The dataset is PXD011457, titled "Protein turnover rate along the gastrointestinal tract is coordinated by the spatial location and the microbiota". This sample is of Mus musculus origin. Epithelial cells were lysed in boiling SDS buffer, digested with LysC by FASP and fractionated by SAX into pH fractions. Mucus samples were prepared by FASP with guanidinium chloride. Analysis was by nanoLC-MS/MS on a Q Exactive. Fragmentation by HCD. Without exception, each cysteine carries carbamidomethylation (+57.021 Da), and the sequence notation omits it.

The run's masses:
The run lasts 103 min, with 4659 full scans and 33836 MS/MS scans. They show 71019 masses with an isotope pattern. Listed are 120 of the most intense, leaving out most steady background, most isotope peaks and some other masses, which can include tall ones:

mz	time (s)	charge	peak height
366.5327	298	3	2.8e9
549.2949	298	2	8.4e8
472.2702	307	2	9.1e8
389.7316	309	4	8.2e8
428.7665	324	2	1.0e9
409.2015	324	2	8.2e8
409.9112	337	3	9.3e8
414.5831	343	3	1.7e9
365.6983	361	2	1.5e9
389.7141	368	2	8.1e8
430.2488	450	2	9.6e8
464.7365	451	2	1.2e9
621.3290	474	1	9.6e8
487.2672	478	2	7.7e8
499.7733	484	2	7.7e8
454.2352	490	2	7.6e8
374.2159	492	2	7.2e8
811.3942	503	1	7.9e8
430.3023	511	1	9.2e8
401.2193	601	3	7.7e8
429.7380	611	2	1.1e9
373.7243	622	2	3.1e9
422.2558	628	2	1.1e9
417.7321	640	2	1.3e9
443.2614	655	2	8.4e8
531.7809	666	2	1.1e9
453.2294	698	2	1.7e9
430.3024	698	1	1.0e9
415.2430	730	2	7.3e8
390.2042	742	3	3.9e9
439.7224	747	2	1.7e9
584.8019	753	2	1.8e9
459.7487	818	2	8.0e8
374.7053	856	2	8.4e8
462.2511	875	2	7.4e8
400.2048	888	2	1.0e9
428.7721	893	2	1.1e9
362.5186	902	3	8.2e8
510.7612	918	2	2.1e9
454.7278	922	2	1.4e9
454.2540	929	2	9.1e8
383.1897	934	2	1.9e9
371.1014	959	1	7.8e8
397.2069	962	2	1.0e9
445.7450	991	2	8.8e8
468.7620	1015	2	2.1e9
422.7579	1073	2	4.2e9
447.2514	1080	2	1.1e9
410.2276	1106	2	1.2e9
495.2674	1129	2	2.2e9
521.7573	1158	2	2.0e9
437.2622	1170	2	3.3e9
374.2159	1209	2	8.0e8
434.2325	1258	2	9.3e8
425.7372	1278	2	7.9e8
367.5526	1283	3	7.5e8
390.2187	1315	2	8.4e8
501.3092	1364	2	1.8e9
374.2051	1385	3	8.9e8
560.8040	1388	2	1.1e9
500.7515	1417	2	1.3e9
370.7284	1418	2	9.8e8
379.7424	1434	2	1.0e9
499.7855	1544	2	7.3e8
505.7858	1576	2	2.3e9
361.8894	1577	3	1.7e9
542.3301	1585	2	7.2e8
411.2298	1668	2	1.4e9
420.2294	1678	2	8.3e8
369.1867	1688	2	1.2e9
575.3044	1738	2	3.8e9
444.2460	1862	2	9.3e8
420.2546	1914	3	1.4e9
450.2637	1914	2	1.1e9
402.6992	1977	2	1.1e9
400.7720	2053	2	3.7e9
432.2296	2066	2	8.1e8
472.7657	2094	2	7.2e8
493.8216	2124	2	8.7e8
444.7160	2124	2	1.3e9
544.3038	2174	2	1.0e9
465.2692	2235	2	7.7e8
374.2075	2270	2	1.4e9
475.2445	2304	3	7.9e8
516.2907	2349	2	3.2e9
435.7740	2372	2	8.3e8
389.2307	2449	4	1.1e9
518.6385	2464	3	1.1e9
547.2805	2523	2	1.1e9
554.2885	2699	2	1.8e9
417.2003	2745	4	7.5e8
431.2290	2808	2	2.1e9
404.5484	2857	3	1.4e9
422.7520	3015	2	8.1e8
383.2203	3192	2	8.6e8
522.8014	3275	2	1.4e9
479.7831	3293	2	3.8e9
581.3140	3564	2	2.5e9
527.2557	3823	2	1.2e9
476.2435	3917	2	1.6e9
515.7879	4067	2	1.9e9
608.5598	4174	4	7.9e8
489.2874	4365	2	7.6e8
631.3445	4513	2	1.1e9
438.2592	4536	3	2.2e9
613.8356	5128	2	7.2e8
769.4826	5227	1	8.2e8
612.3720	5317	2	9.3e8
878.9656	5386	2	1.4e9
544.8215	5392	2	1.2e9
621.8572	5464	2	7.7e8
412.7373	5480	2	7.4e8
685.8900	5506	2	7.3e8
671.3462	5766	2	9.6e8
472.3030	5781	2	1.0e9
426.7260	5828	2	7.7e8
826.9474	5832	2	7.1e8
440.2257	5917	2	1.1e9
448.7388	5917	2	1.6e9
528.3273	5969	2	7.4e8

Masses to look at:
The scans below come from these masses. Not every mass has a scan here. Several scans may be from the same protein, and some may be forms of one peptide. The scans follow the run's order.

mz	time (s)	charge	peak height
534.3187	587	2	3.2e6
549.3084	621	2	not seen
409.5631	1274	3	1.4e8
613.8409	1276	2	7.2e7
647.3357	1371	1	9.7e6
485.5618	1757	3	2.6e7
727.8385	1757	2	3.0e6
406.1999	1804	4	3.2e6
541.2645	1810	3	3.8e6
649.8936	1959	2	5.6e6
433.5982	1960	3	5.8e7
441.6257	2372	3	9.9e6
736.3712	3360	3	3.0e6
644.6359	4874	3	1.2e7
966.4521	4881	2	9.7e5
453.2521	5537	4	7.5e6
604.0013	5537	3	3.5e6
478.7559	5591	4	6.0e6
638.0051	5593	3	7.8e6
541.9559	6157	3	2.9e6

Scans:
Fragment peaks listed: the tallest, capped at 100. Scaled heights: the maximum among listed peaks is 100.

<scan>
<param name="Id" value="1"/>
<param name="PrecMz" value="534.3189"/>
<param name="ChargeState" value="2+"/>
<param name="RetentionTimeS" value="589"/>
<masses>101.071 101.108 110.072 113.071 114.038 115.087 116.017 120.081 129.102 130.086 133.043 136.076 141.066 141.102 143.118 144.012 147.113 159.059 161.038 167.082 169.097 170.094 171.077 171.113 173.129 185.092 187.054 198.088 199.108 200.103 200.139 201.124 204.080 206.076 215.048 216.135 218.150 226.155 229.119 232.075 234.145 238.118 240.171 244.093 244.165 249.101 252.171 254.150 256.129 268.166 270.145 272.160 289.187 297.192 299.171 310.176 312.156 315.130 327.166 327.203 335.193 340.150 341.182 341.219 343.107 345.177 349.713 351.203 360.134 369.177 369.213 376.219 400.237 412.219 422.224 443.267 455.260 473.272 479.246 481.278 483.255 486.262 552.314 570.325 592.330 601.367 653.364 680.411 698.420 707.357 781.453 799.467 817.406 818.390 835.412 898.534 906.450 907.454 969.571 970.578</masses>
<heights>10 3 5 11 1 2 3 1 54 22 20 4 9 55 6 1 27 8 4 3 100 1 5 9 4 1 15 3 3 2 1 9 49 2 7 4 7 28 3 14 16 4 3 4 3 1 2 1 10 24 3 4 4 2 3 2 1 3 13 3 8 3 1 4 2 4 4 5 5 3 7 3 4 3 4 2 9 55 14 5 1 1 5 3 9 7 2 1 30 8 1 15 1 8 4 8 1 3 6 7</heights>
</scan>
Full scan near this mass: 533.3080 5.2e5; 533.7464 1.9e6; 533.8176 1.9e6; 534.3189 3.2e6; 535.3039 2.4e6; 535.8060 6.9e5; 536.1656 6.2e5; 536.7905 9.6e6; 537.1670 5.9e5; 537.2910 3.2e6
Interpreted peaks: none
Sequences that fit: unassigned

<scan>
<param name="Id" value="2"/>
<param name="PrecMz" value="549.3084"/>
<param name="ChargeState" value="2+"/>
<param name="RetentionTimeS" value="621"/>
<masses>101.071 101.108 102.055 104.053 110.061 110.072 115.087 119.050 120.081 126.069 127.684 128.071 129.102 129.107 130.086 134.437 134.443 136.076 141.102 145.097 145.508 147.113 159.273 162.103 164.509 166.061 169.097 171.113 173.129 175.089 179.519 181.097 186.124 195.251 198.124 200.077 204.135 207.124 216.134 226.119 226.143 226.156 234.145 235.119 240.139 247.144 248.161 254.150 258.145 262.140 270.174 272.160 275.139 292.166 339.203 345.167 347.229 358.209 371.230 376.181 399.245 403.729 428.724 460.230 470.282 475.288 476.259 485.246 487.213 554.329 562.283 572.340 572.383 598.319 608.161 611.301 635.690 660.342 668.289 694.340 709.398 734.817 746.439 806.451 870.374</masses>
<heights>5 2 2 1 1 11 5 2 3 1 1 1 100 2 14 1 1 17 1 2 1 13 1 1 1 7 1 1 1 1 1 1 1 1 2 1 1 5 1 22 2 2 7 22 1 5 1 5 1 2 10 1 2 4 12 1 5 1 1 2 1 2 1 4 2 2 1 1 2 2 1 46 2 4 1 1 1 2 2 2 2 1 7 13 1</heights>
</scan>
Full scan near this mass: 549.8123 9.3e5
Interpreted peaks:
Imm-Q: 101.071
Imm-K: 101.108
Imm-H: 110.072
y1-H2O+: 129.102
y1-NH3+: 130.086
Imm-Y: 136.076
y1+: 147.113
y2-H2O+: 216.134
y2+: 234.145
b2-NH3+: 275.139
b2+: 292.166
internal PQI: 339.203
y3+: 347.229
y7++: 403.729
internal PHPQ: 460.230
y4+: 475.288
b8++: 476.259
y5-H2O+: 554.329
y5+: 572.340
internal PHPQIS: 660.342
y6+: 709.398
y7+: 806.451
Sequences that fit:
1. YKPHPQISK - almost certain

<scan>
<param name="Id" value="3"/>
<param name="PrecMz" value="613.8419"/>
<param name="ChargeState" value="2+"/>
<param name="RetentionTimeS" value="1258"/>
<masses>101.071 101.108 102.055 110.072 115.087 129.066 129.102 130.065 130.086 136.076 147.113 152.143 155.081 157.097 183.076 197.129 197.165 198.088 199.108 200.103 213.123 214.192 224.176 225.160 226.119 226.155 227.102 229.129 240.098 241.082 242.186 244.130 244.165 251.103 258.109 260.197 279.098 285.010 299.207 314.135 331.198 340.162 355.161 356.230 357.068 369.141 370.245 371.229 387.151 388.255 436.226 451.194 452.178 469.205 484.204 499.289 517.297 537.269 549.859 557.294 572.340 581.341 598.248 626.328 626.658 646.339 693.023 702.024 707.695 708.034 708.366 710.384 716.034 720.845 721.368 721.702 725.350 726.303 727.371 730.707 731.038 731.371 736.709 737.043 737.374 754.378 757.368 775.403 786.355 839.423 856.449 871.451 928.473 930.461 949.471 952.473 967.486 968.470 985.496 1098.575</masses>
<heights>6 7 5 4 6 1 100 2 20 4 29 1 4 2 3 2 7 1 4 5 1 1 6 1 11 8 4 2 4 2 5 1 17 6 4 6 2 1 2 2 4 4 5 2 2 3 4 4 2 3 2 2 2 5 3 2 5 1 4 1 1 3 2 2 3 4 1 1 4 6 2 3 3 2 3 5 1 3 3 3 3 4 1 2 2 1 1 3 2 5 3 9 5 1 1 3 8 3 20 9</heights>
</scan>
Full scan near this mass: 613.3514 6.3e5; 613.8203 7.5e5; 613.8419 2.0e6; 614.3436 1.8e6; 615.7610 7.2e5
Interpreted peaks:
Imm-Q: 101.071
a1+: 101.108
Imm-E: 102.055
y1-H2O+: 129.102
y1-NH3+: 130.086
y1+: 147.113
a2+: 214.192
b2-H2O+: 224.176
b2-NH3+: 225.160
b2+: 242.186
y2+: 260.197
b3+: 299.207
internal GGPQ: 340.162
internal PQE: 355.161
b4+: 356.230
internal QEE-H2O: 369.141
y3-H2O+: 370.245
y3-NH3+: 371.229
internal QEE: 387.151
y3+: 388.255
y7++: 436.226
internal PQEE: 484.204
y4-H2O+: 499.289
y4+: 517.297
b6+: 581.341
y5+: 646.339
b7+: 710.384
internal PQEEQI: 725.350
y6-NH3+: 757.368
b8+: 839.423
y7+: 871.451
y8+: 928.473
b9-H2O+: 949.471
b9+: 967.486
y9-NH3+: 968.470
y9+: 985.496
y10+: 1098.575
Sequences that fit:
1. KLGGPQEEQIK - almost certain

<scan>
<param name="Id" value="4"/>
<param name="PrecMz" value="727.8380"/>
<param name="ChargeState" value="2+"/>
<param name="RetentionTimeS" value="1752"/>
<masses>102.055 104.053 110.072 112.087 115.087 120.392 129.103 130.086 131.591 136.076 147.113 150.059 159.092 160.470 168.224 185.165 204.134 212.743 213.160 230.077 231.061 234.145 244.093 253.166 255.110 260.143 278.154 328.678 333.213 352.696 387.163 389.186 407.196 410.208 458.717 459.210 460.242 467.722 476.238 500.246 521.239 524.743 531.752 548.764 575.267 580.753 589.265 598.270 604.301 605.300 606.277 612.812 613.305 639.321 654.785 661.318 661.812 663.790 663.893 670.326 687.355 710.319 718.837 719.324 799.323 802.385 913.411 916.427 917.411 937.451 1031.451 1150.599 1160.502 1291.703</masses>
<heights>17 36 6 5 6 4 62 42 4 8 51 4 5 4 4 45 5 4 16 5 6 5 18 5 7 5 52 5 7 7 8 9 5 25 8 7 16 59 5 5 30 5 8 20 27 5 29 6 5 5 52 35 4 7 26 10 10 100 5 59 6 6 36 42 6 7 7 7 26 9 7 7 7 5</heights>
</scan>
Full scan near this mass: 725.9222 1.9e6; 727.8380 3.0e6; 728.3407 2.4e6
Interpreted peaks:
Imm-E: 102.055
Imm-M: 104.053
Imm-R-NH3: 112.087
y1-H2O+: 129.103
y1-NH3+: 130.086
Imm-Y: 136.076
y1+: 147.113
internal DN: 230.077
b2+: 231.061
internal NE: 244.093
y2-H2O+: 260.143
y2+: 278.154
b5++: 328.678
b3+: 387.163
y3-H2O+: 389.186
y3+: 407.196
b6++: 410.208
b7-H2O++: 458.717
b7-NH3++: 459.210
b7++: 467.722
b4+: 500.246
y4+: 521.239
b8++: 524.743
b9-NH3++: 580.753
b9++: 589.265
y9-NH3++: 604.301
y9++: 612.812
b5-NH3+: 639.321
b10++: 654.785
y10-H2O++: 661.318
y10-NH3++: 661.812
y10++: 670.326
p-H2O++: 718.837
p-NH3++: 719.324
y6+: 799.323
b6-NH3+: 802.385
b7-H2O+: 916.427
b7-NH3+: 917.411
b8-NH3+: 1031.451
b9-NH3+: 1160.502
Sequences that fit:
1. DDRIRYDNEMK - almost certain

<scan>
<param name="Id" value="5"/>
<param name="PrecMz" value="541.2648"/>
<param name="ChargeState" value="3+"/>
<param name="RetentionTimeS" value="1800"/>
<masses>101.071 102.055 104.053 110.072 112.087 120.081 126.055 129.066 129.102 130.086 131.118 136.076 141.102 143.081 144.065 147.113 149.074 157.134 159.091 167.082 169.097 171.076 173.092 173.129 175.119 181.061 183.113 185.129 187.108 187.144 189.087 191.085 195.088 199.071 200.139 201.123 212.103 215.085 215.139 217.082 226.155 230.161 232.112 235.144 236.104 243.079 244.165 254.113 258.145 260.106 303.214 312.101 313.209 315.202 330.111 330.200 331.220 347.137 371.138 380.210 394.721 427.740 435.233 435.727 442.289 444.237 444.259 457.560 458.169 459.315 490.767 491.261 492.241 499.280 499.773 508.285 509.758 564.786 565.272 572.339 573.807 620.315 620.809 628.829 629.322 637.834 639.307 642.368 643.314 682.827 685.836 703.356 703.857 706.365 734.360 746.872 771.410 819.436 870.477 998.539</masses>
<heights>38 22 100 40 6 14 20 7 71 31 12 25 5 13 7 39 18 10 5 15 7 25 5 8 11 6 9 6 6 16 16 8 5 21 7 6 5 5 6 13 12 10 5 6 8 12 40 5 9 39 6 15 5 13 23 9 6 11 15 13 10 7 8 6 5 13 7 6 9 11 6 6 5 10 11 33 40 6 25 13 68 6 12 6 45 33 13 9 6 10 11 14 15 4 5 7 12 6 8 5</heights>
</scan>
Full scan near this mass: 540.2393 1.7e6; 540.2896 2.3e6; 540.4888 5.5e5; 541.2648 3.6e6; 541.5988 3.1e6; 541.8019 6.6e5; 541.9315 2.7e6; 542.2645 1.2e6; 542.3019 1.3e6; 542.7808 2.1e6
Interpreted peaks:
Imm-Q: 101.071
a1+: 102.055
Imm-M: 104.053
Imm-R-NH3: 112.087
y1-H2O+: 129.102
y1-NH3+: 130.086
y1+: 147.113
a2+: 189.087
b2-H2O+: 199.071
b2+: 217.082
y3++: 230.161
internal MQ-CO: 232.112
internal MQ: 260.106
y2+: 303.214
internal RR: 313.209
b3-H2O+: 330.111
y5++: 330.200
internal SMQ: 347.137
y6++: 394.721
y3-NH3+: 442.289
y7++: 444.259
b4-H2O+: 458.169
y3+: 459.315
y8-H2O++: 499.280
y8-NH3++: 499.773
y8++: 508.285
y9++: 573.807
y10-H2O++: 628.829
y10-NH3++: 629.322
y10++: 637.834
y5-NH3+: 642.368
y11++: 703.356
y11++ isotope: 703.857
y12++: 746.872
y6-NH3+: 771.410
y7-NH3+: 870.477
y8-NH3+: 998.539
Sequences that fit:
1. ESMQMQVEAERRK - almost certain

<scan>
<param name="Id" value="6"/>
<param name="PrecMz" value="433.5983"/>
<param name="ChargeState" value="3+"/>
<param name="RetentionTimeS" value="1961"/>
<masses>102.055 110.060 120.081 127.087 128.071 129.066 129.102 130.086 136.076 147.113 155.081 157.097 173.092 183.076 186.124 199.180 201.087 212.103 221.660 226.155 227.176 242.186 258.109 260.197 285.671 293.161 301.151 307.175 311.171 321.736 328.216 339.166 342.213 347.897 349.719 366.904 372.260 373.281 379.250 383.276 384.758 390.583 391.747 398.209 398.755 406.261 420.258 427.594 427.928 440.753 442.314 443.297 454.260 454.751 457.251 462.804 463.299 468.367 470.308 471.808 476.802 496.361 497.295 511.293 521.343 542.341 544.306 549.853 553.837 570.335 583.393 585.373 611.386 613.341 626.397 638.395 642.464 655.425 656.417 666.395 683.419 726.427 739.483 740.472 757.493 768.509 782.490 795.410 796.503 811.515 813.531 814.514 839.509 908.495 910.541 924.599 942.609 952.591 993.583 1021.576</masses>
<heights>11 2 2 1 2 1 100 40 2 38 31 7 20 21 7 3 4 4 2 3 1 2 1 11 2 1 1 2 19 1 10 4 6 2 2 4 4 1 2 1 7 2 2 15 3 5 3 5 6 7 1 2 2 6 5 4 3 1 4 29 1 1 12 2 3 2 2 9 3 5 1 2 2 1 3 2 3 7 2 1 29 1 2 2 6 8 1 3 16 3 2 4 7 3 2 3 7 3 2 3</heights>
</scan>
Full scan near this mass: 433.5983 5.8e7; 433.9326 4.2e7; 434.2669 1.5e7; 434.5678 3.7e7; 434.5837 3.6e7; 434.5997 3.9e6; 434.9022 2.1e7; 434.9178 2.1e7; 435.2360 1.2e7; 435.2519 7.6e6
Interpreted peaks:
a1+: 102.055
internal AG: 129.066
y1-H2O+: 129.102
y1-NH3+: 130.086
y1+: 147.113
internal GV: 157.097
a2+: 173.092
b2-H2O+: 183.076
internal GK: 186.124
internal IL-CO: 199.180
b2+: 201.087
internal IL: 227.176
y2-H2O+: 242.186
b3+: 258.109
y2+: 260.197
internal GKD: 301.151
y5++: 321.736
b4-H2O+: 339.166
internal GVGK: 342.213
y9+++: 347.897
y10+++: 366.904
y3+: 373.281
y6++: 379.250
internal RIL: 383.276
y11+++: 390.583
b8-H2O++: 398.209
p-H2O+++: 427.594
p-H2O+++ isotope: 427.928
y7++: 443.297
b9-H2O++: 454.751
internal GKDR: 457.251
y8-H2O++: 462.804
y8-NH3++: 463.299
y8++: 471.808
internal RILI: 496.361
b10-H2O++: 511.293
y9++: 521.343
y10++: 549.853
y11++: 585.373
y5+: 642.464
y6-H2O+: 739.483
y6-NH3+: 740.472
y6+: 757.493
b8-H2O+: 795.410
b9-H2O+: 908.495
y8-H2O+: 924.599
y8+: 942.609
b10-H2O+: 1021.576
Sequences that fit:
1. EAGVGKDRILIK - almost certain

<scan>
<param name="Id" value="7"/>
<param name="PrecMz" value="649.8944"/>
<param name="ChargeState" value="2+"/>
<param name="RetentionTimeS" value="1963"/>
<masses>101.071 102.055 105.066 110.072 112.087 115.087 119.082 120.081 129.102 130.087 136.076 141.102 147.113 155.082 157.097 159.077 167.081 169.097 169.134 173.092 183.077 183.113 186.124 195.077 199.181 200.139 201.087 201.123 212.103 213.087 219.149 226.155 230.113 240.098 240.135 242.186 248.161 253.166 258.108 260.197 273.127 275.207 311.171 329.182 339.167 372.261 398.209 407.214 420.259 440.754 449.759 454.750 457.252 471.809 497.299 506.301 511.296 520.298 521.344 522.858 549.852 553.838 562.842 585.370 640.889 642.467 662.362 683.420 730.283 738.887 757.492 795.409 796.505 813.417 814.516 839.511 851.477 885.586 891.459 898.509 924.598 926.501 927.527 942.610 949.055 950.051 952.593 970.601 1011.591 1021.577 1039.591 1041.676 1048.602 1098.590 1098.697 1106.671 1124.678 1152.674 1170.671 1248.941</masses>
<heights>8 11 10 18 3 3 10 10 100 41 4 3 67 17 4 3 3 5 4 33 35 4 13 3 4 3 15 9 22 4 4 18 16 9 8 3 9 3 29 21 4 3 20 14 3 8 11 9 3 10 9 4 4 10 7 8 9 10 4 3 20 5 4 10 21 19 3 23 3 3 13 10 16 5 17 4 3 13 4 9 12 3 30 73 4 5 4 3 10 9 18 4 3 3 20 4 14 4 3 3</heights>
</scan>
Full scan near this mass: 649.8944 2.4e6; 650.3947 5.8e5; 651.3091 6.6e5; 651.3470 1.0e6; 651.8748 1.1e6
Same neutral mass as scan 6, at another charge and at about the same time. The peaks in common include scan 6's y2+, y5+, y6+, y8+, y8++, y9++, y10++ and y11++.
Interpreted peaks:
a1+: 102.055
Imm-R-NH3: 112.087
y1-H2O+: 129.102
y1-NH3+: 130.087
y1+: 147.113
internal GV: 157.097
a2+: 173.092
b2-H2O+: 183.077
internal GK: 186.124
b2+: 201.087
a3+: 230.113
b3-H2O+: 240.098
y2-H2O+: 242.186
b3+: 258.108
y2+: 260.197
b4-H2O+: 339.167
b8-H2O++: 398.209
b8++: 407.214
b9-H2O++: 454.750
internal GKDR: 457.252
y8++: 471.809
b10-H2O++: 511.296
b10++: 520.298
y9++: 521.344
y10++: 549.852
y11++: 585.370
p-H2O++: 640.889
y5+: 642.467
y6+: 757.492
b8-H2O+: 795.409
b8+: 813.417
y7+: 885.586
a9+: 898.509
y8-H2O+: 924.598
b9+: 926.501
y8+: 942.610
a10+: 1011.591
b10-H2O+: 1021.577
b10+: 1039.591
y9+: 1041.676
y10+: 1098.697
a11+: 1124.678
b11+: 1152.674
Sequences that fit:
1. EAGVGKDRILIK - almost certain

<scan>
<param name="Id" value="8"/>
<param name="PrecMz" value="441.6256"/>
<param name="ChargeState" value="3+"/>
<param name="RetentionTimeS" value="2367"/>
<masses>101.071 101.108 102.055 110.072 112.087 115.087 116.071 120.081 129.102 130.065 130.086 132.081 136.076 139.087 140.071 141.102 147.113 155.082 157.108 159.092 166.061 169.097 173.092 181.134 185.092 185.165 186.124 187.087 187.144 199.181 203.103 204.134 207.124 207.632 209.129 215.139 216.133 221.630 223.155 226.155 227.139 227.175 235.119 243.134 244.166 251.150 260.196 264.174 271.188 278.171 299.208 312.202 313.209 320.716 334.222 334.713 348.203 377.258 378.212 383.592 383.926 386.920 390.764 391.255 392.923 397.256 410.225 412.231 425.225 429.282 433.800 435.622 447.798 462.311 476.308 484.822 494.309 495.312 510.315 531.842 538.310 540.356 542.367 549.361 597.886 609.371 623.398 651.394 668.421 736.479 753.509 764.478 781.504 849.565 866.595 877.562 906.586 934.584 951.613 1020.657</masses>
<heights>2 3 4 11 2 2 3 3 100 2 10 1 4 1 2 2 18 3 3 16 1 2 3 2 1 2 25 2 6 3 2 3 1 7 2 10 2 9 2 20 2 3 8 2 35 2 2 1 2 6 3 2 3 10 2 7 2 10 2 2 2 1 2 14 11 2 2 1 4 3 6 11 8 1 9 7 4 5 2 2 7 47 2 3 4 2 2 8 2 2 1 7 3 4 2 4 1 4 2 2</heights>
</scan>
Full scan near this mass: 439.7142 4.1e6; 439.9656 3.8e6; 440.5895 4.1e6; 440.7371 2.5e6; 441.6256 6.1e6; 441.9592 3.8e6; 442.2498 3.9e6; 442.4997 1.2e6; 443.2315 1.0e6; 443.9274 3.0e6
Interpreted peaks:
Imm-K: 101.108
Imm-E: 102.055
Imm-R-NH3: 112.087
y1-H2O+: 129.102
y1-NH3+: 130.086
y1+: 147.113
b2++: 157.108
b3++: 221.630
y2-H2O+: 226.155
y2-NH3+: 227.139
y2+: 244.166
b4++: 278.171
internal LGK: 299.208
b2+: 313.209
b5++: 334.713
b6++: 391.255
b3-NH3+: 425.225
y4+: 429.282
p-H2O+++: 435.622
b7++: 447.798
b8++: 476.308
b9-NH3++: 531.842
b4-NH3+: 538.310
b9++: 540.356
y5+: 542.367
b5-NH3+: 651.394
b5+: 668.421
a6+: 753.509
b6-NH3+: 764.478
b6+: 781.504
b7-NH3+: 877.562
b8-NH3+: 934.584
b8+: 951.613
Sequences that fit:
1. RRELILLGKPK - almost certain

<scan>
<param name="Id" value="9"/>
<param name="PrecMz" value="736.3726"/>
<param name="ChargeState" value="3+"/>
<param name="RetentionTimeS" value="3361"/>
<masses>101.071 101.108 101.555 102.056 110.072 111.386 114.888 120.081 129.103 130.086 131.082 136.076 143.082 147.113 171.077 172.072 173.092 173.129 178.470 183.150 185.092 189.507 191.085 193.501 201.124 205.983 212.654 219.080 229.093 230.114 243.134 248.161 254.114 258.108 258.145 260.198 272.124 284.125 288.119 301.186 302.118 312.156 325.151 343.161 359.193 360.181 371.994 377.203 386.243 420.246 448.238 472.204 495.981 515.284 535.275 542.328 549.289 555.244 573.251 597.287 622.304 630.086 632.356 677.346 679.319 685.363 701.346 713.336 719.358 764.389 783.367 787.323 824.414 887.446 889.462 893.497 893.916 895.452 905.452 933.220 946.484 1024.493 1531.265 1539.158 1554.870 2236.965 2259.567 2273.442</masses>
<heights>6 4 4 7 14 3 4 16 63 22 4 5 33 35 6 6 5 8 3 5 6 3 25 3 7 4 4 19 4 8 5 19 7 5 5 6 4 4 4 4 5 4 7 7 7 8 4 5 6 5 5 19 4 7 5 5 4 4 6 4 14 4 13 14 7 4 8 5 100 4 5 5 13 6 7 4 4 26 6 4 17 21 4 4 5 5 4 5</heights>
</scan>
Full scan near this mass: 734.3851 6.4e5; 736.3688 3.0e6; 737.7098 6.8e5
Interpreted peaks:
Imm-K: 101.108
Imm-E: 102.056
y1-H2O+: 129.103
y1-NH3+: 130.086
a2+: 131.082
y1+: 147.113
internal NGG: 229.093
y2+: 248.161
internal PSS-H2O: 254.114
b5++: 258.145
internal PSS: 272.124
internal SAE: 288.119
internal PSSA: 343.161
b7++: 359.193
y7++: 360.181
y3+: 377.203
b4+: 386.243
y4+: 448.238
internal PSSAE: 472.204
b5+: 515.284
y5+: 535.275
internal PSSAET: 573.251
y6+: 622.304
y7-H2O+: 701.346
y7+: 719.358
b9-H2O+: 887.446
y9+: 889.462
b9+: 905.452
y10+: 946.484
Sequences that fit:
1. ASKVETTTSLENGGLPSSAETK - almost certain
Likely co-fragmented peptide: SMTQEAFQESSVK [z=2] - b2+ 219.080, y4+ 420.246, y5+ 549.289, y6+ 677.346, y7+ 824.414, y8+ 895.452, y9+ 1024.493

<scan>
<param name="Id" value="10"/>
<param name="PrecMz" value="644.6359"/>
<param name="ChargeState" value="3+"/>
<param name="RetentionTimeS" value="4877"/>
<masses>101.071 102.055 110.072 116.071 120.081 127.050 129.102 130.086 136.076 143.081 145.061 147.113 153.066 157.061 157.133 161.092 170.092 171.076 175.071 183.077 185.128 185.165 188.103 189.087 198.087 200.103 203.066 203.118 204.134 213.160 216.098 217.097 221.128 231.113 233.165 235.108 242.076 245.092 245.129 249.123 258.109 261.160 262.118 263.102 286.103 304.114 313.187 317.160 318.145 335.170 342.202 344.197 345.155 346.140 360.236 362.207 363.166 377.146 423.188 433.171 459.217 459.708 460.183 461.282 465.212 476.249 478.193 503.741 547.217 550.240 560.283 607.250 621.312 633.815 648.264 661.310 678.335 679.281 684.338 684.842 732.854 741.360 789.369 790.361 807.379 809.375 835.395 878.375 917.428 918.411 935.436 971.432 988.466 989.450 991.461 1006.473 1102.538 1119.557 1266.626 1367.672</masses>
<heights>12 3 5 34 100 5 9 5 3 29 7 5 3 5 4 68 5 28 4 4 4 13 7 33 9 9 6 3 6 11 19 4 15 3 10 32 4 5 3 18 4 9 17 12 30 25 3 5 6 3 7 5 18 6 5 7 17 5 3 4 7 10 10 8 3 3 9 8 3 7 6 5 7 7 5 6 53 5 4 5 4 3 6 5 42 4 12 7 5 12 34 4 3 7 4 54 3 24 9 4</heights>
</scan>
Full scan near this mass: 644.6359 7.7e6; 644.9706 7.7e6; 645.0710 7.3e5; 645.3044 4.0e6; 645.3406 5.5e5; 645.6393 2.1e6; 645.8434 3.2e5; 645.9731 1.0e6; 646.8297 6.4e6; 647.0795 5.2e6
Interpreted peaks:
Imm-Q: 101.071
Imm-E: 102.055
Imm-F: 120.081
y1-H2O+: 129.102
y1-NH3+: 130.086
y1+: 147.113
internal LA-CO: 157.133
a2+: 161.092
b2-H2O+: 171.076
internal SD-CO: 175.071
internal LA: 185.128
internal NT-CO: 188.103
b2+: 189.087
internal NT-H2O: 198.087
internal AQ: 200.103
internal SD: 203.066
y2+: 204.134
internal NT: 216.098
internal TF-CO: 221.128
internal TF-H2O: 231.113
internal FL-CO: 233.165
internal DF-CO: 235.108
internal TF: 249.123
internal QE: 258.109
internal FL: 261.160
internal FN: 262.118
internal DF: 263.102
b3-H2O+: 286.103
b3+: 304.114
internal LAQ: 313.187
internal TFL-H2O: 344.197
internal FNT-H2O: 345.155
y3+: 360.236
internal TFL: 362.207
internal FNT: 363.166
internal DFN: 377.146
b4-H2O+: 433.171
y8-H2O++: 459.217
y8-NH3++: 459.708
y4+: 461.282
internal NTFL: 476.249
internal DFNT: 478.193
y9++: 503.741
b5-H2O+: 547.217
y10++: 560.283
y5+: 621.312
y11++: 633.815
b6-H2O+: 648.264
y6-NH3+: 661.310
y6+: 678.335
y12++: 684.338
y12++ isotope: 684.842
y13-NH3++: 732.854
y13++: 741.360
y7-H2O+: 789.369
y7+: 807.379
y8-H2O+: 917.428
y8-NH3+: 918.411
y8+: 935.436
y9-H2O+: 988.466
y9-NH3+: 989.450
y9+: 1006.473
y10-NH3+: 1102.538
y10+: 1119.557
y11+: 1266.626
y12+: 1367.672
Sequences that fit:
1. TSDFNTFLAQEGCTRGK - almost certain

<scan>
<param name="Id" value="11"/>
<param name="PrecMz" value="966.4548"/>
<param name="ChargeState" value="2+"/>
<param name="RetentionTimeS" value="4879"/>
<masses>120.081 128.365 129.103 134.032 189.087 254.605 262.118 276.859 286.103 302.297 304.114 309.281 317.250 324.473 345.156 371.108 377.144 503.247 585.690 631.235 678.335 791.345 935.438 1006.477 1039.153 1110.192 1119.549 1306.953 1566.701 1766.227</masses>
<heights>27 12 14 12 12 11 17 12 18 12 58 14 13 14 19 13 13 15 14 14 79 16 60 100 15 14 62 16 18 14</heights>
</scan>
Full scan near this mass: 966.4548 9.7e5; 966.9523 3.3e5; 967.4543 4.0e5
Same neutral mass as scan 10, at another charge and at about the same time. Recurring here: that scan's b2+, b3+, y6+, y8+, y9+ and y10+.
Interpreted peaks:
Imm-F: 120.081
y1-H2O+: 129.103
b2+: 189.087
internal FN: 262.118
b3-H2O+: 286.103
b3+: 304.114
internal DFN: 377.144
y6+: 678.335
y8+: 935.438
y9+: 1006.477
y10+: 1119.549
Sequences that fit:
1. TSDFNTFLAQEGCTRGK - highly likely

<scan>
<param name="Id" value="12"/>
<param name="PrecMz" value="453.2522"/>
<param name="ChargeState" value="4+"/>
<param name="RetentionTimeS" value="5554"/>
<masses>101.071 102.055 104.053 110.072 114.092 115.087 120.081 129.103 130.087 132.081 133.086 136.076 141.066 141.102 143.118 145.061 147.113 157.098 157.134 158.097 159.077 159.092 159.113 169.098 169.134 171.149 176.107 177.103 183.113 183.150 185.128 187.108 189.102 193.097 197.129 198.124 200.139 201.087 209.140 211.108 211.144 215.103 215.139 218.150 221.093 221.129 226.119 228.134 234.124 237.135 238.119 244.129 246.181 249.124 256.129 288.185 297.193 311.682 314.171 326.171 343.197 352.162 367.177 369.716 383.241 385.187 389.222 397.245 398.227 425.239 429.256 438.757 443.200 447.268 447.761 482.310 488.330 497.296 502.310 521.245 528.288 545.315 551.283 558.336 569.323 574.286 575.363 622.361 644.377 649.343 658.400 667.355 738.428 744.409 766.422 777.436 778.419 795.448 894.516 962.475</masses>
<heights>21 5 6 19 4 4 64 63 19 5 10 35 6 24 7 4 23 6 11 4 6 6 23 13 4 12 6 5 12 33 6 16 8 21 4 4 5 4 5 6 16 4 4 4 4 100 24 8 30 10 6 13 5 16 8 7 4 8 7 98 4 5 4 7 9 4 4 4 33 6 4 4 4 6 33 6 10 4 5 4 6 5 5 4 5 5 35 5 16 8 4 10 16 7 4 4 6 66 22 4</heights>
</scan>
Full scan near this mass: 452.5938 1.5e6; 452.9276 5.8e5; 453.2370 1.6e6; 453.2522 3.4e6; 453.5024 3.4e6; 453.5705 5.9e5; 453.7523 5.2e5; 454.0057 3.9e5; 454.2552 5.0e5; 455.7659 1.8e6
Interpreted peaks:
Imm-F: 120.081
y1-H2O+: 129.103
y1-NH3+: 130.087
Imm-Y: 136.076
internal GS: 145.061
y1+: 147.113
internal VG: 157.098
internal SV-CO: 159.113
internal SV-H2O: 169.098
internal PL-CO: 183.150
internal SV: 187.108
internal GY-CO: 193.097
internal PL: 211.144
internal DV: 215.103
internal GY: 221.093
a2+: 221.129
internal VGS-H2O: 226.119
internal VGS: 244.129
b2+: 249.124
y5++: 288.185
internal PLD: 326.171
internal VGSV: 343.197
y6++: 369.716
y7-H2O++: 389.222
y7++: 398.227
internal PLDV: 425.239
internal SGRK: 429.256
y8-H2O++: 438.757
y8++: 447.761
y4+: 488.330
y9++: 497.296
y5-NH3+: 558.336
y11++: 569.323
b5+: 574.286
y5+: 575.363
y6+: 738.428
y7-H2O+: 777.436
y7-NH3+: 778.419
y7+: 795.448
y8+: 894.516
Sequences that fit:
1. TFPLDVGSVVGYSGRKK - almost certain

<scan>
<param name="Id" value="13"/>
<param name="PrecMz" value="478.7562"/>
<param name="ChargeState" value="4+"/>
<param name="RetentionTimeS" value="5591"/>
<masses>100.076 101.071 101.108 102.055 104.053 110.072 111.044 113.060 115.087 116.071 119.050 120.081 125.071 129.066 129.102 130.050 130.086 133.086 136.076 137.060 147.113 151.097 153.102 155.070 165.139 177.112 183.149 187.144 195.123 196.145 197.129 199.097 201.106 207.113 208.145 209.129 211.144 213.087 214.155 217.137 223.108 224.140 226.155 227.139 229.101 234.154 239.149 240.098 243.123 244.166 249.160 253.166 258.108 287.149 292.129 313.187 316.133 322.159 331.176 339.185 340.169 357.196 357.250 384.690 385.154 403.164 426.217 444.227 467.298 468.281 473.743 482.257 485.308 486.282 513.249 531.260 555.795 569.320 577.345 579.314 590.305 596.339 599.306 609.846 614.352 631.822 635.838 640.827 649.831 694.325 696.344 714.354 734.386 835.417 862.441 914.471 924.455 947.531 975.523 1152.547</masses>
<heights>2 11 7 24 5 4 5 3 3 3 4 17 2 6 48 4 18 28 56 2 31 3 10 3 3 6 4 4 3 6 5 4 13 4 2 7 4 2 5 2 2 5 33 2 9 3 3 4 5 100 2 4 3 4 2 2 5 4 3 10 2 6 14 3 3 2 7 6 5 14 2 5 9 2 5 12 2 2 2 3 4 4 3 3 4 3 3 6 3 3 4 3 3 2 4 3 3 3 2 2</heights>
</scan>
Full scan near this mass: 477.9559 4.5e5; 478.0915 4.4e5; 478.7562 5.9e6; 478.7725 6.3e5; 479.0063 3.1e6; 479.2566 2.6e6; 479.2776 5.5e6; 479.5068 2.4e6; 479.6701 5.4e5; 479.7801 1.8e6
Interpreted peaks:
Imm-Q: 101.071
a1+: 101.108
Imm-E: 102.055
Imm-M: 104.053
Imm-F: 120.081
y1-H2O+: 129.102
y1-NH3+: 130.086
Imm-Y: 136.076
y1+: 147.113
internal LP-CO: 183.149
internal PM-CO: 201.106
b2-H2O+: 208.145
b2-NH3+: 209.129
internal LP: 211.144
b2+: 226.155
y2-NH3+: 227.139
internal PM: 229.101
internal EQ-H2O: 240.098
y2+: 244.166
internal EQ: 258.108
internal PMS: 316.133
b3-H2O+: 339.185
b3-NH3+: 340.169
b3+: 357.196
y3+: 357.250
internal PMSS: 403.164
b4-H2O+: 426.217
b4+: 444.227
y4-H2O+: 467.298
y4-NH3+: 468.281
b8-NH3++: 473.743
b8++: 482.257
y4+: 485.308
b5-H2O+: 513.249
b5+: 531.260
b9++: 555.795
b10-H2O++: 590.305
y5-H2O+: 596.339
b10++: 599.306
y10++: 609.846
y5+: 614.352
b11-H2O++: 640.827
b11++: 649.831
b6+: 694.325
b12++: 714.354
y14-NH3++: 835.417
Sequences that fit:
1. KPMSSYLRFSTEQLPK - almost certain

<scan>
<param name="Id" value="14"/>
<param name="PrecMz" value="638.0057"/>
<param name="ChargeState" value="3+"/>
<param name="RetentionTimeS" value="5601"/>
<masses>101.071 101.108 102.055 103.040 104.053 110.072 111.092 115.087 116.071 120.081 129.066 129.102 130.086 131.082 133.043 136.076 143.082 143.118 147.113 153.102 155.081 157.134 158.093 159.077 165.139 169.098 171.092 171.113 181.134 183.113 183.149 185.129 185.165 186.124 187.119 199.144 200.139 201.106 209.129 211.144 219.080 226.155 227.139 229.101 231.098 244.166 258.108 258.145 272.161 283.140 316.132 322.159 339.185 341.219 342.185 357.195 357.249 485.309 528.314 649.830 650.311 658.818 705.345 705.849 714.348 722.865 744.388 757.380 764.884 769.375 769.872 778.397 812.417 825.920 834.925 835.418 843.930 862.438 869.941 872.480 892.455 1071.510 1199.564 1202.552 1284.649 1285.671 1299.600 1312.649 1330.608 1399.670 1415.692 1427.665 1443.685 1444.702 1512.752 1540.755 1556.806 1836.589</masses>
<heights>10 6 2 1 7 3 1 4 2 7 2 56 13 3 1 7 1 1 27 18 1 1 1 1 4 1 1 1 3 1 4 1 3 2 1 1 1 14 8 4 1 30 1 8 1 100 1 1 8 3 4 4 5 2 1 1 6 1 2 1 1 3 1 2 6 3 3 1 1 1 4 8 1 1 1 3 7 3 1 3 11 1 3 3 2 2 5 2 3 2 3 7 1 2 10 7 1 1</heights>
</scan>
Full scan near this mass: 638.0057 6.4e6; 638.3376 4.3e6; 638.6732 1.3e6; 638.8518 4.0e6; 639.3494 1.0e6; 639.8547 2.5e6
The same neutral mass as scan 13, in a different charge state and at about the same time. The peaks in common include that scan's b2+, b3+, b11++, b12++, y1+, y2+, y3+ and y4+.
Interpreted peaks:
Imm-Q: 101.071
a1+: 101.108
Imm-E: 102.055
Imm-M: 104.053
Imm-F: 120.081
y1-H2O+: 129.102
y1-NH3+: 130.086
Imm-Y: 136.076
y1+: 147.113
internal LP-CO: 183.149
internal PM-CO: 201.106
b2-NH3+: 209.129
internal LP: 211.144
internal MS: 219.080
b2+: 226.155
y2-NH3+: 227.139
internal PM: 229.101
internal TE: 231.098
y2+: 244.166
internal EQ: 258.108
internal PMS: 316.132
b3-H2O+: 339.185
b3+: 357.195
y3+: 357.249
y4+: 485.309
b11++: 649.830
b12-H2O++: 705.345
b12-H2O++ isotope: 705.849
b12++: 714.348
b13-H2O++: 769.375
b13-NH3++: 769.872
b14-H2O++: 825.920
b14++: 834.925
y14-NH3++: 835.418
y14++: 843.930
y15++: 892.455
Sequences that fit:
1. KPMSSYLRFSTEQLPK - almost certain

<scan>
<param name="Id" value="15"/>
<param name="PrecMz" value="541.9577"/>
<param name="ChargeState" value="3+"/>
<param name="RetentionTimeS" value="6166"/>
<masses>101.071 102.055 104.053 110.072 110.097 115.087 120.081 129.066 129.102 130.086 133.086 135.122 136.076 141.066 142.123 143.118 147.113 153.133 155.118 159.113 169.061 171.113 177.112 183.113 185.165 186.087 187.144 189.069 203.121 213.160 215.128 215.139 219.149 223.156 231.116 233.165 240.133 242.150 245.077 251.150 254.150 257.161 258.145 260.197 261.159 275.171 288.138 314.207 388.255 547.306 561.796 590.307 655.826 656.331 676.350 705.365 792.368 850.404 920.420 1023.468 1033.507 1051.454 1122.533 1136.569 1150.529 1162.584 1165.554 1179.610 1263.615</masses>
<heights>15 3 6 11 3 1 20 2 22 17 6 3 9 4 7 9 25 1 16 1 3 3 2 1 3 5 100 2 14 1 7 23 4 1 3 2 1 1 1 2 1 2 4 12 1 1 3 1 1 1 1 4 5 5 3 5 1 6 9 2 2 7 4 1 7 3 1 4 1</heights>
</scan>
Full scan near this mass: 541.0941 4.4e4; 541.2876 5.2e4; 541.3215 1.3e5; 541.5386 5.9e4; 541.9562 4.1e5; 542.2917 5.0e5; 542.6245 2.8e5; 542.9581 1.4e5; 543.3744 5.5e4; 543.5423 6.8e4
Interpreted peaks:
internal GA-CO: 101.071
Imm-E: 102.055
Imm-M: 104.053
Imm-F: 120.081
internal GA: 129.066
y1-H2O+: 129.102
y1-NH3+: 130.086
y1+: 147.113
internal IV-CO: 185.165
a2+: 187.144
internal MG: 189.069
internal VM-CO: 203.121
internal IV: 213.160
b2+: 215.139
internal VM: 231.116
y2+: 260.197
internal VMG: 288.138
b3+: 314.207
y5+: 547.306
y10++: 561.796
y11++: 590.307
y12++: 655.826
y12++ isotope: 656.331
y13++: 705.365
y11-NH3+: 1162.584
y11+: 1179.610
Sequences that fit:
1. TIVMGASFRNTGEIK - almost certain

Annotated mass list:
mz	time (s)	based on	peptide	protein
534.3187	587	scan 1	not assigned	-
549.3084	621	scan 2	YKPHPQISK	Sacm1l
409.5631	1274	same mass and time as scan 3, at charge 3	KLGGPQEEQIK	Taldo1
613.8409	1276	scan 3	KLGGPQEEQIK	Taldo1
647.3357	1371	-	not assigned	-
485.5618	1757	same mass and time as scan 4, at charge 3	DDRIRYDNEMK	Tfam
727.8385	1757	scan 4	DDRIRYDNEMK	Tfam
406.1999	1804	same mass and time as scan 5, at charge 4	ESMQMQVEAERRK	Stoml2
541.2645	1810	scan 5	ESMQMQVEAERRK	Stoml2
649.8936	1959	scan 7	EAGVGKDRILIK	Taldo1
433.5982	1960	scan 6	EAGVGKDRILIK	Taldo1
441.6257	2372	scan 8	RRELILLGKPK	Tfam
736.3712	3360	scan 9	ASKVETTTSLENGGLPSSAETK	Cluh
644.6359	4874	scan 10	TSDFNTFLAQEGCTRGK	Chordc1
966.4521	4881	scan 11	TSDFNTFLAQEGCTRGK	Chordc1
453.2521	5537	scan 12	TFPLDVGSVVGYSGRKK	Prep
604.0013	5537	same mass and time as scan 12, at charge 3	TFPLDVGSVVGYSGRKK	Prep
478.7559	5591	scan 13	KPMSSYLRFSTEQLPK	Tfam
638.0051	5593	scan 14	KPMSSYLRFSTEQLPK	Tfam
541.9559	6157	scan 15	TIVMGASFRNTGEIK	Taldo1

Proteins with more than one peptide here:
- Scans 3, 6, 7 and 15: 3 peptides of Transaldolase (Taldo1, Q93092). These scans cover residues 71-81, 131-142 and 231-245 of its 337 residues.
- Scans 4, 8, 13 and 14: 3 peptides of Transcription factor A, mitochondrial (Tfam, P40630). These scans cover residues 51-66, 145-155 and 205-215 of its 243 residues.